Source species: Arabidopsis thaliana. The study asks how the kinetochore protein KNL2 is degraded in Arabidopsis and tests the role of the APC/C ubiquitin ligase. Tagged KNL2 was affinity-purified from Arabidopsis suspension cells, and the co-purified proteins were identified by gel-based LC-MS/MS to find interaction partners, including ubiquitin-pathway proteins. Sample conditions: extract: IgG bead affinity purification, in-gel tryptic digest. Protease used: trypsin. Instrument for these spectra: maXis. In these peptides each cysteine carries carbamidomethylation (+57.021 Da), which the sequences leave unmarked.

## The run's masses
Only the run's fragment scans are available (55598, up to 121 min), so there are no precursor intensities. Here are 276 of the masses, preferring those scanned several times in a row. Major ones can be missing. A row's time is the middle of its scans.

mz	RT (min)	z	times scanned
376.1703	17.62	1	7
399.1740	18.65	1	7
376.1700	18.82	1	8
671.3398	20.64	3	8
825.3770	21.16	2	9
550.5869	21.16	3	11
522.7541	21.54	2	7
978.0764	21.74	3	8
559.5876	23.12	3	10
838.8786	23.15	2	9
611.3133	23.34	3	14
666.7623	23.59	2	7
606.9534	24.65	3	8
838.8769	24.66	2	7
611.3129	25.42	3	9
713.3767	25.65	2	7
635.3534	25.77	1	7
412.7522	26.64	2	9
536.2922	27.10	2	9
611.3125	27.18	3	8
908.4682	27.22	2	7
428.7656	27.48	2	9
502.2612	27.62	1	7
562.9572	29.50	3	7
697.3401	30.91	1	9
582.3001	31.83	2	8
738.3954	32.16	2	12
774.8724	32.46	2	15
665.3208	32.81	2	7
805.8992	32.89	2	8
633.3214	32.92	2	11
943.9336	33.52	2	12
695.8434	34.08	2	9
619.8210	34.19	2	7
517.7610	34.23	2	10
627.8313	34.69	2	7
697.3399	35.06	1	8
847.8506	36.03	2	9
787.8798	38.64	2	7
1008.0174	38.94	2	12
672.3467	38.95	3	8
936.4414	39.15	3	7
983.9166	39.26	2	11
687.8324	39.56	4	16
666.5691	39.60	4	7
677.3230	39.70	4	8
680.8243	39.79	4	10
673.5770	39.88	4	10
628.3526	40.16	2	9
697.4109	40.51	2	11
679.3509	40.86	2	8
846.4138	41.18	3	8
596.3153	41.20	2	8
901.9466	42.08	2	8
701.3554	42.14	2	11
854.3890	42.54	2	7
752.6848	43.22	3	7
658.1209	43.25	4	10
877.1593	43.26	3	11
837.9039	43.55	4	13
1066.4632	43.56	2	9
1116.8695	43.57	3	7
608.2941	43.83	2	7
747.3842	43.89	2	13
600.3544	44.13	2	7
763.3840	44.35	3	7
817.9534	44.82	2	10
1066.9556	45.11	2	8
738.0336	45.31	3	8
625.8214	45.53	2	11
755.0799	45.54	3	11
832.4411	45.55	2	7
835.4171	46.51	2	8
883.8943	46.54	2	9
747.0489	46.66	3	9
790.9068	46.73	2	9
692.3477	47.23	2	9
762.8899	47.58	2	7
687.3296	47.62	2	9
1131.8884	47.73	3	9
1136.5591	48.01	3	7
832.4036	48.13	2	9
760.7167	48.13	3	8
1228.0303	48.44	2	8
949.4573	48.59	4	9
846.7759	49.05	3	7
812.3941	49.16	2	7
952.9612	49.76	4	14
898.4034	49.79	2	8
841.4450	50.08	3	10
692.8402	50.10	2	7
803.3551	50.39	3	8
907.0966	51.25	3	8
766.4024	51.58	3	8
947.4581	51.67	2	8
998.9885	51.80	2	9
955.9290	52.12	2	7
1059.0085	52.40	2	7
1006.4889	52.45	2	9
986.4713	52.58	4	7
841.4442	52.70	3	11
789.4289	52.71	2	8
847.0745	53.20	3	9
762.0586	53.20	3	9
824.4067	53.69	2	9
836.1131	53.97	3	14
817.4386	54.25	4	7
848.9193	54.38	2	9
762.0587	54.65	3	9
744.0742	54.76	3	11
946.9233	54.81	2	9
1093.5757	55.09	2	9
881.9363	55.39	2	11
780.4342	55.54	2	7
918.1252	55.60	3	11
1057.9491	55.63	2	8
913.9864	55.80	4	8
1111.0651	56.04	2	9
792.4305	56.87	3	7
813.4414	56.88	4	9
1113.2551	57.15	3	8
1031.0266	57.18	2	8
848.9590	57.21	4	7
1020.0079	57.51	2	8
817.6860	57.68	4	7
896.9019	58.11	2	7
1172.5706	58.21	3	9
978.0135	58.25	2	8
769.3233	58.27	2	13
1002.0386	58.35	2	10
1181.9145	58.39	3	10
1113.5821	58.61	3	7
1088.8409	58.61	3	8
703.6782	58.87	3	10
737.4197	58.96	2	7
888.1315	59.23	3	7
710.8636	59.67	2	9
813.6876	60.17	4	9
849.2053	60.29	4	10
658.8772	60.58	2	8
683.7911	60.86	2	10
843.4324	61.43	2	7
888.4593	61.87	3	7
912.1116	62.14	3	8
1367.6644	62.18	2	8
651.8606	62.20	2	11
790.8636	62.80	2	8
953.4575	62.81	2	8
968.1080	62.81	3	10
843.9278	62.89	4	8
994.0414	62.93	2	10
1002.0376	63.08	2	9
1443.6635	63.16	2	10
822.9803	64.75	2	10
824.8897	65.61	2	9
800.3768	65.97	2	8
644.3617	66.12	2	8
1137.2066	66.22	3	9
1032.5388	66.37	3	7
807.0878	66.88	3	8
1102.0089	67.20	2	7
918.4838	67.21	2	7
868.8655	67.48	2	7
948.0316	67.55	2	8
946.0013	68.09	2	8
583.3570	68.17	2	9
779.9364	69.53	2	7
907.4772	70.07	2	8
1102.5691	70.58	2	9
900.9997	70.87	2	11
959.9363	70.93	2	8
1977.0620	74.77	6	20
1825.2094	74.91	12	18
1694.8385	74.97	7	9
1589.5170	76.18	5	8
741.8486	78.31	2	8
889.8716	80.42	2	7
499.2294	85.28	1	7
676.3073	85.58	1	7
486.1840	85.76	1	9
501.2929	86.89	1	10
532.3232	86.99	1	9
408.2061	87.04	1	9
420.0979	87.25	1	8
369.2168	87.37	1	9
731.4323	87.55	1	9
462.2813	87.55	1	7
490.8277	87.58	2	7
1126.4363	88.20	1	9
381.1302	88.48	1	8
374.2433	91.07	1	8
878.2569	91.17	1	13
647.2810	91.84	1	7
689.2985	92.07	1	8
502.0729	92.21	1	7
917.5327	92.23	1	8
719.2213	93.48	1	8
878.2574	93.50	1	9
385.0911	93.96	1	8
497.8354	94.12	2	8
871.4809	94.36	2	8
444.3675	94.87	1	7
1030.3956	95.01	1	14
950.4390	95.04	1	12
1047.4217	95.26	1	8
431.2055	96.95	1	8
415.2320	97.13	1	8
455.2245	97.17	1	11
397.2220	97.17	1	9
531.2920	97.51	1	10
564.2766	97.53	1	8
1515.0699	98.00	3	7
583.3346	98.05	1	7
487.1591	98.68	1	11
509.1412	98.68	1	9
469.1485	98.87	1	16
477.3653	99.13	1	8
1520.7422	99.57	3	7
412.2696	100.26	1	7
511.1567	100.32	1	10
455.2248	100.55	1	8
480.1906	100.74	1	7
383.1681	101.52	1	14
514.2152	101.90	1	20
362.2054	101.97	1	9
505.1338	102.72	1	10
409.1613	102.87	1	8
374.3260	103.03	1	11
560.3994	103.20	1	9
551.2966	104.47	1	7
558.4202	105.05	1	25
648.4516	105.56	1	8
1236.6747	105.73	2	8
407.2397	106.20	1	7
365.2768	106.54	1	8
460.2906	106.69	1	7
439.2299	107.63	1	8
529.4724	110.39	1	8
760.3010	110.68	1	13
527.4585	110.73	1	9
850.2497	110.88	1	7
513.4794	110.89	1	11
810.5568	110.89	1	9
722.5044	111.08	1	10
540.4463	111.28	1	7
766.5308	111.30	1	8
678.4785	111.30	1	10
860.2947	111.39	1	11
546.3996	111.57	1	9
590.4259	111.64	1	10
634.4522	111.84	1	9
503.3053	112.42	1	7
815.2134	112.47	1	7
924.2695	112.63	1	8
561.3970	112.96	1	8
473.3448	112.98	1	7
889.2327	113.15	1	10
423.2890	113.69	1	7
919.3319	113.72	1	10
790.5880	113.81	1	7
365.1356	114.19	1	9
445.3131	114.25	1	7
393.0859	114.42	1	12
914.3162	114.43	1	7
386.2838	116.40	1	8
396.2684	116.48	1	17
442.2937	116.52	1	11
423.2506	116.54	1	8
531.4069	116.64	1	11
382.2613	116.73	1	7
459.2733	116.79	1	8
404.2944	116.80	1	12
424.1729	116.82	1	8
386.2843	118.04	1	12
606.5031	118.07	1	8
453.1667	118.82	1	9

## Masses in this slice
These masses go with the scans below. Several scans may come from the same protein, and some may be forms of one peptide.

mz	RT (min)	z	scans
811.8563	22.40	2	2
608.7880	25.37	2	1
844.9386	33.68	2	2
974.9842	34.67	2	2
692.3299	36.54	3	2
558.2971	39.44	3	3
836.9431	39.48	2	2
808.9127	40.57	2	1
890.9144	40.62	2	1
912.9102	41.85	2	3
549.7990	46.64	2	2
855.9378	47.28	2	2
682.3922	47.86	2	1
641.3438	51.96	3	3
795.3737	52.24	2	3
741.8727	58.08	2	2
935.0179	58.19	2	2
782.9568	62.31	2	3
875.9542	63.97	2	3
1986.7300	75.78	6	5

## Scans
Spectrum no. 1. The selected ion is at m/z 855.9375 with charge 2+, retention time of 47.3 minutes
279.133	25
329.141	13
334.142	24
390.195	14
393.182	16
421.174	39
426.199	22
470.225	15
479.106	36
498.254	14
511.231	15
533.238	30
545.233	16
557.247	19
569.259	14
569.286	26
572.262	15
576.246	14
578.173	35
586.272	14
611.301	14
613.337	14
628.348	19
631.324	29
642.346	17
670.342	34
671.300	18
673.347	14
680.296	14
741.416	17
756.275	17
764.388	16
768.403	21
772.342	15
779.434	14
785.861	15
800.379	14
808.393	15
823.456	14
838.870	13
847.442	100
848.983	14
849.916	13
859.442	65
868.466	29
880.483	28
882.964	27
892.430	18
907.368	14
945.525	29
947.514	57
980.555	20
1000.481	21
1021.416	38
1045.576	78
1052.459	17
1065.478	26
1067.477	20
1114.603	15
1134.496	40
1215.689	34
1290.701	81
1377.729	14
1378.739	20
Top candidate: M[Oxidation]SVSPDVVTYNTILR [90%]
Source protein: Pentatricopeptide repeat-containing protein At1g09900 (At1g09900, Q3EDF8)
Peak labels: 334.142: b3; 421.174: b4; 779.434: y6; 880.483: y7; 1290.701: y11; 1377.729: y12; 1378.739: y12 isotope

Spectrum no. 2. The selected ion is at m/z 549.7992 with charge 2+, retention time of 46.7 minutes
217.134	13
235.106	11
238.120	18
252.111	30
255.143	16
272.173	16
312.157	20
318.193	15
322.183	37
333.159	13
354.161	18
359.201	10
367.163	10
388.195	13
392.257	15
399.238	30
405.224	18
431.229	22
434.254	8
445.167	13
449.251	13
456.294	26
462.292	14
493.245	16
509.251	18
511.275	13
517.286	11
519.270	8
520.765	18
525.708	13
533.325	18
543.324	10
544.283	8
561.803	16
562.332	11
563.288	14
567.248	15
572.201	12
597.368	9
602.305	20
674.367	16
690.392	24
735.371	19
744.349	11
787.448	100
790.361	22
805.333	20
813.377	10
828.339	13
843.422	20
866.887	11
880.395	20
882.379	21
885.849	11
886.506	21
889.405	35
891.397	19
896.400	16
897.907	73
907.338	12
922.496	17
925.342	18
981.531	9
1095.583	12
Top candidate: DPVPFSLAPR [99%]
Source protein: Pyruvate decarboxylase 1 (PDC1, O82647)
Peak labels: 255.143: y2-17; 272.173: y2; 312.157: b3; 456.294: y4; 543.324: y5; 690.392: y6; 787.448: y7; 886.506: y8

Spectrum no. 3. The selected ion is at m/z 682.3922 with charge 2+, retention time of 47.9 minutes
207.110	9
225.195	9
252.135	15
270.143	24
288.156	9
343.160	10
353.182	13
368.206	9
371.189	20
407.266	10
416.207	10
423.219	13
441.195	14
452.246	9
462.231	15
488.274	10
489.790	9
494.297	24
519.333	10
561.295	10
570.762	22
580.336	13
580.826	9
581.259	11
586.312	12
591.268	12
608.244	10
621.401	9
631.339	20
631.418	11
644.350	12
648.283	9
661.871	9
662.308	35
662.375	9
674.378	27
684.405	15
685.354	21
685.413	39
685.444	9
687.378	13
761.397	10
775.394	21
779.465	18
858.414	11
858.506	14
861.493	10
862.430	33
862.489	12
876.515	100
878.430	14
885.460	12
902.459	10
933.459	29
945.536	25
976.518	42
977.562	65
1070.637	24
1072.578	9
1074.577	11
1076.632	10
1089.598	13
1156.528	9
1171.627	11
Top candidate: VSTVTPATISFLK [99%]
Source protein: Ubiquinone biosynthesis monooxygenase COQ6, mitochondrial (COQ6, A0A5S9XFA2)
Peak labels: 270.143: b3-18; 288.156: b3; 371.189: int TPAT; 407.266: y3; 488.274: b5; 494.297: y4; 580.336: y11-18^2+; 580.826: y11-17^2+; 779.465: y7; 858.506: y8-18; 876.515: y8; 977.562: y9; 1076.632: y10

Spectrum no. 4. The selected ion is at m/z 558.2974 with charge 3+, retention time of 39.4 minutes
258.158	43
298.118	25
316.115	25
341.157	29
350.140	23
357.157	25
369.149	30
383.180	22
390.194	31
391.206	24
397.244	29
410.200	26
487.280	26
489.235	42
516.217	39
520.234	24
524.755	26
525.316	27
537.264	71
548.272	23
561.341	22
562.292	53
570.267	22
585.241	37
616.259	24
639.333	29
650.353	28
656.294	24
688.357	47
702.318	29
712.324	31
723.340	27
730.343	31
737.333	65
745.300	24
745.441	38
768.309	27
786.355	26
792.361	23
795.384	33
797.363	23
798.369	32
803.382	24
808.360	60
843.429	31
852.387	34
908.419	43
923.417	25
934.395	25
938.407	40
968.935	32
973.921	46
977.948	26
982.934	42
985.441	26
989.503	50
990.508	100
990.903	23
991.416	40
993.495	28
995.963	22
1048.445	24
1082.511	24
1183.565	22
Top candidate: TPVVMGDEVDKEILK [90%]
Source protein: T-complex protein 1 subunit zeta 2 (CCT6B, Q8L7N0)
Peak labels: 397.244: b4; 487.280: y8^2+; 688.357: y12^2+; 745.441: y6

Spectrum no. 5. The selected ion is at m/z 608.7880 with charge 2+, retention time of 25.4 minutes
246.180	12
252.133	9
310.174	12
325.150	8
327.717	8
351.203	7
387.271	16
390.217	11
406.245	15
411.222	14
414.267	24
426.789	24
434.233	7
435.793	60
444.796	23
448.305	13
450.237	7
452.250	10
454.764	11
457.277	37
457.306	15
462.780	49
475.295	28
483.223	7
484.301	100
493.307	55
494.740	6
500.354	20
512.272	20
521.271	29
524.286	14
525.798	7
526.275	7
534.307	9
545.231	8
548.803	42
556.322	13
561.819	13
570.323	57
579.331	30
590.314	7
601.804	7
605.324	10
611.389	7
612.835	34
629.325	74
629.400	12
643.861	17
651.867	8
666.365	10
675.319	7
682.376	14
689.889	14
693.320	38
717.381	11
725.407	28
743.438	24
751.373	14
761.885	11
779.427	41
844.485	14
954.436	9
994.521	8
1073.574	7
Top candidate: DNVHNVFDTR [60%]; else none of these [40%]
Source protein: Autophagy-related protein 16 (ATG16, Q6NNP0), if the peptide is right
Peak labels: 751.373: y6

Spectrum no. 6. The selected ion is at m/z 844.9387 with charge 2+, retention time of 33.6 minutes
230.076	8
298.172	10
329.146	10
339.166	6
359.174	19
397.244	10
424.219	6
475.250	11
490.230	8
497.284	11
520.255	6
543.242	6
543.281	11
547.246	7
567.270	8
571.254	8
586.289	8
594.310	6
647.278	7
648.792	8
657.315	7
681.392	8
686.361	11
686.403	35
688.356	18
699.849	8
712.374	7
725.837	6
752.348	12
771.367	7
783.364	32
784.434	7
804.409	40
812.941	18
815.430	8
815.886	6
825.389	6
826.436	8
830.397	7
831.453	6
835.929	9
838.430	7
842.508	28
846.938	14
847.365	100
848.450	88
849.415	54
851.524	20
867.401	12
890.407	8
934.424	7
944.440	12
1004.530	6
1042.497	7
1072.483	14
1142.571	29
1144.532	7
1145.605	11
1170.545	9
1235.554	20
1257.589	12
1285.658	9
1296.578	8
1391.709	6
Top candidate: TPVVM[Oxidation]GDEVDKEILK [90%]
Source protein: T-complex protein 1 subunit zeta 2 (CCT6B, Q8L7N0)
Peak labels: 397.244: b4; 812.941: prec-64^2+; 835.929: prec-18^2+; 944.440: b9; 1145.605: y10; 1170.545: b11-17; 1391.709: y12

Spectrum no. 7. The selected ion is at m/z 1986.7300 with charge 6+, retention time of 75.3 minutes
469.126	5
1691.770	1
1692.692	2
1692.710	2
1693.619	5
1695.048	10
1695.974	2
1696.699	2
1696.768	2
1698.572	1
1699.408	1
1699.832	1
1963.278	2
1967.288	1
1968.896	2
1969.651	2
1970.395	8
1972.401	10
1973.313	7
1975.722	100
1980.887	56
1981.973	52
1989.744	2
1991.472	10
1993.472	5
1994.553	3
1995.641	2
Top candidate: no peptide assigned

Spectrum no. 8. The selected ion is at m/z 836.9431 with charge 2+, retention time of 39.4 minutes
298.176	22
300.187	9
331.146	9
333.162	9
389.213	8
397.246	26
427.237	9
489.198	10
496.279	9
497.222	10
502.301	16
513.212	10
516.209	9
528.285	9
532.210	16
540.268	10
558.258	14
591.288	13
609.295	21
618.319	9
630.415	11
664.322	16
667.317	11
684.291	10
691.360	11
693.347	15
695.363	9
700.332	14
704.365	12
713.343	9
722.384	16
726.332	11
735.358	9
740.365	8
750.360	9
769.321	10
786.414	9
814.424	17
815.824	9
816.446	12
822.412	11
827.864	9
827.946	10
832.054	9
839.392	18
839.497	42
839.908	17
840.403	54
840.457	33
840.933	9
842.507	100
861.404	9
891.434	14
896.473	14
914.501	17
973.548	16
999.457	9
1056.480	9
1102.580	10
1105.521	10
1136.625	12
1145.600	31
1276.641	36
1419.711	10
Top candidate: TPVVMGDEVDKEILK [90%]
Source protein: T-complex protein 1 subunit zeta 2 (CCT6B, Q8L7N0)
Peak labels: 298.176: b3; 397.246: b4; 528.285: b5; 630.415: y5; 700.332: b7; 786.414: y14^2+; 827.946: prec-18^2+; 973.548: y8; 1145.600: y10; 1276.641: y11

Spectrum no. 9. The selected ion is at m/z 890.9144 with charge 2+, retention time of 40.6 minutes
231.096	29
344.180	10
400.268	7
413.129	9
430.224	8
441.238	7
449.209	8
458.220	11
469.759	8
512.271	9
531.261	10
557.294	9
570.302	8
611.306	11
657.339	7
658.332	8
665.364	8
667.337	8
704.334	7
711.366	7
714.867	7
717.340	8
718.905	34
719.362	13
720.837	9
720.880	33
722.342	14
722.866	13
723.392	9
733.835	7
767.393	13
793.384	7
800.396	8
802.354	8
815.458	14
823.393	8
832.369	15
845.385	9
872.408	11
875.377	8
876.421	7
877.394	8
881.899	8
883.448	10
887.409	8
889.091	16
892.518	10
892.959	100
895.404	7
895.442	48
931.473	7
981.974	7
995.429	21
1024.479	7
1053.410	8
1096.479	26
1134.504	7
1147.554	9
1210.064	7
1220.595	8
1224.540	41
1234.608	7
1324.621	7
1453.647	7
Top candidate: GSLAEVQTYDWQNNR [99%]
Source protein: Protein phosphatase 2C 70 (KAPP, P46014)
Peak labels: 458.220: b5; 531.261: y4; 557.294: b6; 667.337: b7-18; 717.340: y5; 832.369: y6; 881.899: prec-18^2+; 995.429: y7; 1096.479: y8; 1224.540: y9

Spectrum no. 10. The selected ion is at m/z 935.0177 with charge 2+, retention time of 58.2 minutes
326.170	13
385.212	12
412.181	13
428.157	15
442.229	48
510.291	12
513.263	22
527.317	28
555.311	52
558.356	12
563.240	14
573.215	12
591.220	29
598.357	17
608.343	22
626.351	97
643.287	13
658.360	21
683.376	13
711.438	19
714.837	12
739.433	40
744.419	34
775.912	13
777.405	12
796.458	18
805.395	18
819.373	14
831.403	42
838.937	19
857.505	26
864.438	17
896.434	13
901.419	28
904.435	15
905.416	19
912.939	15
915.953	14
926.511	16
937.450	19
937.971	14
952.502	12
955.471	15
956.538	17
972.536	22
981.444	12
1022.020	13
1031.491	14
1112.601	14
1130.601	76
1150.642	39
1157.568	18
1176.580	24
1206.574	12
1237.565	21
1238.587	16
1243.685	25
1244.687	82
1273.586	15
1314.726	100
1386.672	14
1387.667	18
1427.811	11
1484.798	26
Top candidate: AIAEGIALGTDIGEANLLK [99%]
Source protein: Ubiquinone biosynthesis monooxygenase COQ6, mitochondrial (COQ6, A0A5S9XFA2)
Peak labels: 385.212: b4; 442.229: b5; 527.317: a6; 555.311: b6; 558.356: y5; 598.357: a7; 608.343: b7-18; 626.351: b7; 711.438: a8; 739.433: b8; 744.419: y7; 796.458: b9; 857.505: y8; 926.511: prec-17^2+; 972.536: y9; 1112.601: y11-18; 1130.601: y11; 1243.685: y12; 1314.726: y13; 1427.811: y14

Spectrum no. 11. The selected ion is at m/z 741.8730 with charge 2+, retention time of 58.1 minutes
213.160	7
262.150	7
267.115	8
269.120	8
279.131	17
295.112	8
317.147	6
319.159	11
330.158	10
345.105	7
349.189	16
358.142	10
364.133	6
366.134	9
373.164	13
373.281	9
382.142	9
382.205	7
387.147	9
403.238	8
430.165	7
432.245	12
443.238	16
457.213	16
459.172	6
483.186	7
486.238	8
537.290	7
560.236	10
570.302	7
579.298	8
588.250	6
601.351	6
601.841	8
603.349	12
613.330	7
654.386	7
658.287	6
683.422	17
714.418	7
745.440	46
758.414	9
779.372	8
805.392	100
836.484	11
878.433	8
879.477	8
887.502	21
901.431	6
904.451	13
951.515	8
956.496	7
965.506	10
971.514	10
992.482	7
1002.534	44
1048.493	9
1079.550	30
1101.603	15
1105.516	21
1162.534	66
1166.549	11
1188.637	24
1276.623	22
Top candidate: MYSVDFGPLNALR [90%]
Source protein: Ubiquinone biosynthesis monooxygenase COQ6, mitochondrial (COQ6, A0A5S9XFA2)
Peak labels: 267.115: a2; 295.112: b2; 364.133: b3-18; 382.142: b3; 683.422: y6; 887.502: y8; 1002.534: y9; 1101.603: y10; 1188.637: y11

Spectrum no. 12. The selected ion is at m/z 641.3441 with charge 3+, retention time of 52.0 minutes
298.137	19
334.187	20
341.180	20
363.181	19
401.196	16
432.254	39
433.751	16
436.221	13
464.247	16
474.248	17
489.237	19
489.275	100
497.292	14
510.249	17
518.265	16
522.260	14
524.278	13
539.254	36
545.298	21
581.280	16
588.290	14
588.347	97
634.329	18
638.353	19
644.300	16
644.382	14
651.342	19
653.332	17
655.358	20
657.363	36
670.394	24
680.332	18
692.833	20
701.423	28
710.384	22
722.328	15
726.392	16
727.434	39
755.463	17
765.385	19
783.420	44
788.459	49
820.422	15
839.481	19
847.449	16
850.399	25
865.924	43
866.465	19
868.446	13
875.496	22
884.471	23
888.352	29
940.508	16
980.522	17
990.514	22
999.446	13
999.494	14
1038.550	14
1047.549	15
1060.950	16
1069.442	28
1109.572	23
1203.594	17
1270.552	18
Top candidate: DLKPDTITYSSLVGGLSR [99%]
Source protein: Pentatricopeptide repeat-containing protein At1g09900 (At1g09900, Q3EDF8)
Peak labels: 341.180: int KPD; 432.254: y4; 489.275: y5; 524.278: b9^2+; 588.347: y6; 701.423: y7; 765.385: b15-18^2+; 783.420: b7; 788.459: y8; 847.449: y16^2+; 866.465: b8-18; 875.496: y9; 884.471: b8; 1038.550: y10; 1047.549: b9; 1203.594: b11-18

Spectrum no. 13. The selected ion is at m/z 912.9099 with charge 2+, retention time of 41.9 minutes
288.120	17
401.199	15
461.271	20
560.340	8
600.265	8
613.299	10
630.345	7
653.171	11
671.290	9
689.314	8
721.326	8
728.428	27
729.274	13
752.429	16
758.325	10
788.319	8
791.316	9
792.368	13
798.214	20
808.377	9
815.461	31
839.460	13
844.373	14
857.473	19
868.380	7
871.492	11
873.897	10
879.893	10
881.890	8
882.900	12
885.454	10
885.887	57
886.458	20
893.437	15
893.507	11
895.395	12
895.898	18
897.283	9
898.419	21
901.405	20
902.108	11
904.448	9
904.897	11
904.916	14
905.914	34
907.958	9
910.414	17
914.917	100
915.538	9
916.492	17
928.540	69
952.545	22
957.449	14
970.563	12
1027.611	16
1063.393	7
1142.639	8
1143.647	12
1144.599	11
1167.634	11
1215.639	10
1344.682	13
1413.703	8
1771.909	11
Top candidate: AKEDSMELEDDTKGEK [60%]; else none of these [40%]
Source protein: T23K8.4 protein (T23K8.4, Q9S9J3), if the peptide is right
Peak labels: 461.271: y4; 791.316: b7; 792.368: y7; 868.380: y15-18^2+

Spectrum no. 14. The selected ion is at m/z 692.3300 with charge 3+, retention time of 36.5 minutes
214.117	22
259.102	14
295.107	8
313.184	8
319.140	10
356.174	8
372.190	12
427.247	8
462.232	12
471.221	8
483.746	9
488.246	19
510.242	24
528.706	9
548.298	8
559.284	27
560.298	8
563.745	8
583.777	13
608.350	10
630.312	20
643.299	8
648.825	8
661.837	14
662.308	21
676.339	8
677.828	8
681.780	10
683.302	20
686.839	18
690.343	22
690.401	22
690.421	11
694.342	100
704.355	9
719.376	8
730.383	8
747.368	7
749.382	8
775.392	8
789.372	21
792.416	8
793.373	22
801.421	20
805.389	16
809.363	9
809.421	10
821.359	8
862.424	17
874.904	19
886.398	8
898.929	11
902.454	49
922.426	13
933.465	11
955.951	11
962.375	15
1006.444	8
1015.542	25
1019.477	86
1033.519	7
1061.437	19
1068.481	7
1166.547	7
Top candidate: YNANDVHQDVLGCVVENK isolated at M+1 [60%]; else none of these [40%]
Source protein: Ubiquinone biosynthesis monooxygenase COQ6, mitochondrial (COQ6, A0A5S9XFA2), if the peptide is right
Peak labels: 372.190: y3-18; 690.343: y12-18^2+; 805.389: y7; 898.929: y16^2+; 955.951: y17^2+

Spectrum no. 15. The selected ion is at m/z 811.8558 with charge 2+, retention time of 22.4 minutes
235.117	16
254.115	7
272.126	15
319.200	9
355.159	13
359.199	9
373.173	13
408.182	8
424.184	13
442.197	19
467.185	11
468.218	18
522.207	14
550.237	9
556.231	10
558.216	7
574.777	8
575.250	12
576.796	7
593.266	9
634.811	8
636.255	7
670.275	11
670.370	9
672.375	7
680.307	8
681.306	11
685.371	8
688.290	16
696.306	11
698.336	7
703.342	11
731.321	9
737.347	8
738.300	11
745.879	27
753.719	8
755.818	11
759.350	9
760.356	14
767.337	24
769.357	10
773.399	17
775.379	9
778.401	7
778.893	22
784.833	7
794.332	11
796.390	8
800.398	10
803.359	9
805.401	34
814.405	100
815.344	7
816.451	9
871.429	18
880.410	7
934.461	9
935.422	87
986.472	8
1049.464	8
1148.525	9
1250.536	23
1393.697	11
Top candidate: [Acetyl]-ASATSNNPASSSM[Oxidation]SPR [99%]
Source protein: La-related protein 1C (LARP1C, Q94K80)
Peak labels: 254.115: b3-18; 272.126: b3; 355.159: b4-18; 359.199: y3; 373.173: b4; 442.197: b5-18; 468.218: y9^2+; 556.231: b6-18; 575.250: y5-18; 593.266: y5; 670.275: b7-18; 680.307: y6; 688.290: b7; 703.342: y7-64; 767.337: y7; 803.359: prec-17^2+; 871.429: y9-64; 935.422: y9; 1049.464: y10; 1250.536: y12

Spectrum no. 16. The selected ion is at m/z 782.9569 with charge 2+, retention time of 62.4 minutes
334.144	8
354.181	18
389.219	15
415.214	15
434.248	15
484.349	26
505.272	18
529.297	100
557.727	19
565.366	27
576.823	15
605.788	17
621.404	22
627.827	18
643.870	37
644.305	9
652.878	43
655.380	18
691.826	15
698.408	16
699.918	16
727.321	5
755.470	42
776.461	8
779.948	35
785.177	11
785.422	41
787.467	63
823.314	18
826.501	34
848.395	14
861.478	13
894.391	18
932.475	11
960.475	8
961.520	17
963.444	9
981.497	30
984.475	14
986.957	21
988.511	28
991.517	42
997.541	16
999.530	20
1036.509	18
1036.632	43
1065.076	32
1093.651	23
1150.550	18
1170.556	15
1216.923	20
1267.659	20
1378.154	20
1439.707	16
Top candidate: FLPNGPIALLPIGDK [90%]
Source protein: Ubiquinone biosynthesis monooxygenase COQ6, mitochondrial (COQ6, A0A5S9XFA2)
Peak labels: 415.214: y4-17; 529.297: y5; 643.870: y13-18^2+; 652.878: y13^2+; 755.470: y7; 826.501: y8; 1036.632: b10; 1093.651: y11

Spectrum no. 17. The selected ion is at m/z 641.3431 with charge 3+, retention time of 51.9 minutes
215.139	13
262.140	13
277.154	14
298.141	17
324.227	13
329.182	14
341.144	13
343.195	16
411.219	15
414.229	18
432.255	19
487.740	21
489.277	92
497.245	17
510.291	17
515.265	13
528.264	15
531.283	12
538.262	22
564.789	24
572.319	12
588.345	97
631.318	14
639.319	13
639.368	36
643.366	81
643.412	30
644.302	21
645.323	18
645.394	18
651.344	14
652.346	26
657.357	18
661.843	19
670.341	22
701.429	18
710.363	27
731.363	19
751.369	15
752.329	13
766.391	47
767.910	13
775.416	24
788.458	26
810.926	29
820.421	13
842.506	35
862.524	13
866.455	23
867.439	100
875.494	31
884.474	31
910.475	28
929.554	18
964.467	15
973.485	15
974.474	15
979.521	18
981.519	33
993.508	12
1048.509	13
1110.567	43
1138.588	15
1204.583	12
The same precursor as scan 12 and at about the same time. Shared peaks include that scan's b8, y4, y5, y6, y7, y8 and y9.
Top candidate: DLKPDTITYSSLVGGLSR [90%]
Source protein: Pentatricopeptide repeat-containing protein At1g09900 (At1g09900, Q3EDF8)
Peak labels: 432.255: y4; 489.277: y5; 515.265: b9-18^2+; 528.264: int PDTIT; 588.345: y6; 670.341: b6; 701.429: y7; 766.391: b7-17; 788.458: y8; 866.455: b8-18; 867.439: b8-17; 875.494: y9; 884.474: b8

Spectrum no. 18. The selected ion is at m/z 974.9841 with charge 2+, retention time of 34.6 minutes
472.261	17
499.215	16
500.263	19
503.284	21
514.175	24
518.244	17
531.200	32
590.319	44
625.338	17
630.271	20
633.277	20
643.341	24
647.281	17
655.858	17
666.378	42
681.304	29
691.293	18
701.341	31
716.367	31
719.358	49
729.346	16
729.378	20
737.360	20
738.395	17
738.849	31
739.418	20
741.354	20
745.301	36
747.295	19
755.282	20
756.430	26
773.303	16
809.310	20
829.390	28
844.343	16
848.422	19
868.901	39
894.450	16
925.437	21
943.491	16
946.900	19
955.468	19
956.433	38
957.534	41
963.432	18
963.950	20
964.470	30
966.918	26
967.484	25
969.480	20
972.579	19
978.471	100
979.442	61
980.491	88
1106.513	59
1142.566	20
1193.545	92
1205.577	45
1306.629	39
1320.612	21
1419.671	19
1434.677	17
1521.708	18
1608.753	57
Top candidate: VLQSSQLSCVQESDLQK [99%]
Source protein: Ubiquinone biosynthesis monooxygenase COQ6, mitochondrial (COQ6, A0A5S9XFA2)
Peak labels: 503.284: y4; 590.319: y5; 625.338: b6-18; 643.341: b6; 701.341: y6-18; 719.358: y6; 756.430: b7; 829.390: y7-18; 868.901: y15^2+; 925.437: y16^2+; 1106.513: y9; 1193.545: y10; 1306.629: y11; 1434.677: y12; 1521.708: y13; 1608.753: y14

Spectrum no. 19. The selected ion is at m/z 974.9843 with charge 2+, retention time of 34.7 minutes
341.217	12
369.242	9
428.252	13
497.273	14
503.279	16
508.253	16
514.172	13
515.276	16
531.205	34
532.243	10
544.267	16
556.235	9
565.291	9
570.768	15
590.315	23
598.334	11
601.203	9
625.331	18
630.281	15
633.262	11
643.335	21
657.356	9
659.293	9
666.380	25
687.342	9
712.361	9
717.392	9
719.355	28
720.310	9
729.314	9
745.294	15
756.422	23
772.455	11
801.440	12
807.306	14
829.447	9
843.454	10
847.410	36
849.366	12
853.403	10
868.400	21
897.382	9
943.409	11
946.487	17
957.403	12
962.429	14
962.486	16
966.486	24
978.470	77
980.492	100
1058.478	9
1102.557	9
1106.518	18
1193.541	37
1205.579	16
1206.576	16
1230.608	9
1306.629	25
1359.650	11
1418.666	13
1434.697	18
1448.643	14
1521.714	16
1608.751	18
The same precursor as scan 18 and at about the same time. The peaks in common include scan 18's y5, y6, y9, y10, y11, y12, y13 and y14.
Top candidate: VLQSSQLSCVQESDLQK [99%]
Source protein: Ubiquinone biosynthesis monooxygenase COQ6, mitochondrial (COQ6, A0A5S9XFA2)
Peak labels: 341.217: b3; 428.252: b4; 497.273: b5-18; 503.279: y4; 515.276: b5; 590.315: y5; 625.331: b6-18; 643.335: b6; 719.355: y6; 756.422: b7; 843.454: b8; 847.410: y7; 946.487: y8; 966.486: prec-17^2+; 1102.557: b10; 1106.518: y9; 1193.541: y10; 1230.608: b11; 1306.629: y11; 1359.650: b12; 1434.697: y12; 1521.714: y13; 1608.751: y14

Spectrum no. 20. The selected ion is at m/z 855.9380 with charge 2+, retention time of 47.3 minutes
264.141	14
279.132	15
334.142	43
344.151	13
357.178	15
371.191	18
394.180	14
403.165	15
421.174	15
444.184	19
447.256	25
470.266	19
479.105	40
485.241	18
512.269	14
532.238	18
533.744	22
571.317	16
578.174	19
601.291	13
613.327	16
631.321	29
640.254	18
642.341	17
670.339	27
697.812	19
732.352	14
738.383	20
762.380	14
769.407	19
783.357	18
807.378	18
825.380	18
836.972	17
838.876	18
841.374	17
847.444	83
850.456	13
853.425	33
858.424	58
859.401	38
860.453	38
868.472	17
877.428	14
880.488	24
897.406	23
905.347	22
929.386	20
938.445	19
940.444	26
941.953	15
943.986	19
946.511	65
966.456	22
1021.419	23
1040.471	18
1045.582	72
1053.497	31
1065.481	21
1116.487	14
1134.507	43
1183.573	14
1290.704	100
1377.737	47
Same precursor as scan 1 and at about the same time. Recurring here: that scan's b3, b4, y7, y11 and y12.
Top candidate: M[Oxidation]SVSPDVVTYNTILR [60%]; else none of these [40%]
Source protein: Pentatricopeptide repeat-containing protein At1g09900 (At1g09900, Q3EDF8), if the peptide is right
Peak labels: 334.142: b3; 357.178: b4-64; 403.165: b4-18; 421.174: b4; 880.488: y7; 1290.704: y11; 1377.737: y12

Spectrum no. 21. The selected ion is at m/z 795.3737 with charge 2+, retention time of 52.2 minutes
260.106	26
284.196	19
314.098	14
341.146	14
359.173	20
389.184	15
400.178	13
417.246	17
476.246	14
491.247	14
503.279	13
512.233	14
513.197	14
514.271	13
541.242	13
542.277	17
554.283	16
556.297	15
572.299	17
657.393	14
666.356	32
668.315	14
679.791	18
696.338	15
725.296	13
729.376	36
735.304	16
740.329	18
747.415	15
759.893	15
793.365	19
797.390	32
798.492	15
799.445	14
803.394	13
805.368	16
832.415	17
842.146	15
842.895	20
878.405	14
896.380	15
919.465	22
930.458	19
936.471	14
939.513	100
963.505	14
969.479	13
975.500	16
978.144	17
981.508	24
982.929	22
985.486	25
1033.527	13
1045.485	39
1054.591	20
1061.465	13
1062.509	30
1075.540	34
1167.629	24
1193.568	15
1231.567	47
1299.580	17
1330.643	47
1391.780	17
Top candidate: MQVWDYTGLGYTR [90%]
Source protein: Ubiquinone biosynthesis monooxygenase COQ6, mitochondrial (COQ6, A0A5S9XFA2)
Peak labels: 260.106: b2; 359.173: b3; 666.356: y6; 930.458: y8; 1045.485: y9; 1231.567: y10; 1330.643: y11

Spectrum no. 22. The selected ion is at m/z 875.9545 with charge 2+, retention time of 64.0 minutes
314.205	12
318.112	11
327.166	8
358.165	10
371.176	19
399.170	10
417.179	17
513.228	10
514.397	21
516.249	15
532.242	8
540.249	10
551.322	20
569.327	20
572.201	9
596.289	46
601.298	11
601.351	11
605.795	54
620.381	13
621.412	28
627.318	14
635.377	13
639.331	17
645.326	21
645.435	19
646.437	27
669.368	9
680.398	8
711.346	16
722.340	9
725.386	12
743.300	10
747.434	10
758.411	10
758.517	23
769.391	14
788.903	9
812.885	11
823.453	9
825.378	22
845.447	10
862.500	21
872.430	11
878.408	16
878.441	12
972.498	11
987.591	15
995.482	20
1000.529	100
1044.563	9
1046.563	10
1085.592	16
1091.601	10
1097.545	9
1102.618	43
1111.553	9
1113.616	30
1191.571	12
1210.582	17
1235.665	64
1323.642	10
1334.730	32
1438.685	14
Top candidate: EMGVVGSTQNILDFIK [90%]
Source protein: Quinolinate synthase, chloroplastic (QS, Q9FGS4)
Peak labels: 318.112: b3; 399.170: b4-18; 417.179: b4; 516.249: b5; 635.377: y5; 862.500: y7; 1091.601: y9; 1235.665: y11; 1334.730: y12

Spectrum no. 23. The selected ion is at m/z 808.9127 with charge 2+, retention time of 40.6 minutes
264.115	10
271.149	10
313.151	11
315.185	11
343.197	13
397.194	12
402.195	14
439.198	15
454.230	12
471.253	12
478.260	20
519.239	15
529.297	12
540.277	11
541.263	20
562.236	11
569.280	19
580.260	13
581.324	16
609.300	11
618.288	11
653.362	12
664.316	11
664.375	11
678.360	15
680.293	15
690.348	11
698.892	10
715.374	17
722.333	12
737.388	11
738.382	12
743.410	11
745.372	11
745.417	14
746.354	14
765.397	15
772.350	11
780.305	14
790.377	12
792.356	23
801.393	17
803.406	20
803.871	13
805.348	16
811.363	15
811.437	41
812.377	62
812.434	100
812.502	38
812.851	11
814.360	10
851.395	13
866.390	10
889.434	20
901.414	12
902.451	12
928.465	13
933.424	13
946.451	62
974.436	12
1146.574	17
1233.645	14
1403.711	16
Top candidate: NVSGLSIGSSPLDSQR [90%]
Source protein: OCEL domain-containing protein (Q9LU30)
Peak labels: 454.230: b5-17; 471.253: b5; 540.277: b6-18; 541.263: b6-17; 653.362: b7-18; 715.374: y6; 889.434: y8; 902.451: b10; 928.465: y9-18; 946.451: y9; 1146.574: y11; 1403.711: y14

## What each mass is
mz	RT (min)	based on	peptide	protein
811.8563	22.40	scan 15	[Acetyl]-ASATSNNPASSSM[Oxidation]SPR	LARP1C
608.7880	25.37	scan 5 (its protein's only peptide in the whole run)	DNVHNVFDTR (uncertain)	ATG16, if the peptide is right (rests on one peptide)
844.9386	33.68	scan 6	TPVVM[Oxidation]GDEVDKEILK	CCT6B
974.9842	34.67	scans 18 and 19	VLQSSQLSCVQESDLQK	COQ6
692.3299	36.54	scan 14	YNANDVHQDVLGCVVENK isolated at M+1 (uncertain)	COQ6, if the peptide is right
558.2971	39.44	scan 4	TPVVMGDEVDKEILK	CCT6B
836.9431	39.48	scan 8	TPVVMGDEVDKEILK	CCT6B
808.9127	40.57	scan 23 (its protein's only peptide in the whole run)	NVSGLSIGSSPLDSQR	OCEL domain-containing protein (Q9LU30) (rests on one peptide)
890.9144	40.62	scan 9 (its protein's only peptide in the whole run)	GSLAEVQTYDWQNNR	KAPP (rests on one peptide)
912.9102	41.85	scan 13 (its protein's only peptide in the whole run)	AKEDSMELEDDTKGEK (uncertain)	T23K8.4, if the peptide is right (rests on one peptide)
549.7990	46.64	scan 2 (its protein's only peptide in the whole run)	DPVPFSLAPR	PDC1 (rests on one peptide)
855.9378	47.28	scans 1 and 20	M[Oxidation]SVSPDVVTYNTILR	At1g09900
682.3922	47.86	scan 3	VSTVTPATISFLK	COQ6
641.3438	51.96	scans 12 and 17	DLKPDTITYSSLVGGLSR	At1g09900
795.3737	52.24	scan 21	MQVWDYTGLGYTR	COQ6
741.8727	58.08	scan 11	MYSVDFGPLNALR	COQ6
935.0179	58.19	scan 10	AIAEGIALGTDIGEANLLK	COQ6
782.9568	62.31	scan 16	FLPNGPIALLPIGDK	COQ6
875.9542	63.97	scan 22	EMGVVGSTQNILDFIK	QS
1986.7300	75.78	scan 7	unassigned	-

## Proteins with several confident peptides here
- Scans 1, 12 and 17: 2 peptides of Pentatricopeptide repeat-containing protein At1g09900 (At1g09900, Q3EDF8). These scans cover residues 198-212 and 479-496 of its 598 residues. Scan 20 may belong here too.
- Scans 3, 10, 11, 16, 18, 19 and 21: 6 peptides of Ubiquinone biosynthesis monooxygenase COQ6, mitochondrial (COQ6, A0A5S9XFA2). These scans cover residues 108-120, 139-151, 170-186, 283-297, 423-441 and 464-476 of its 507 residues. Scan 14 may belong here too.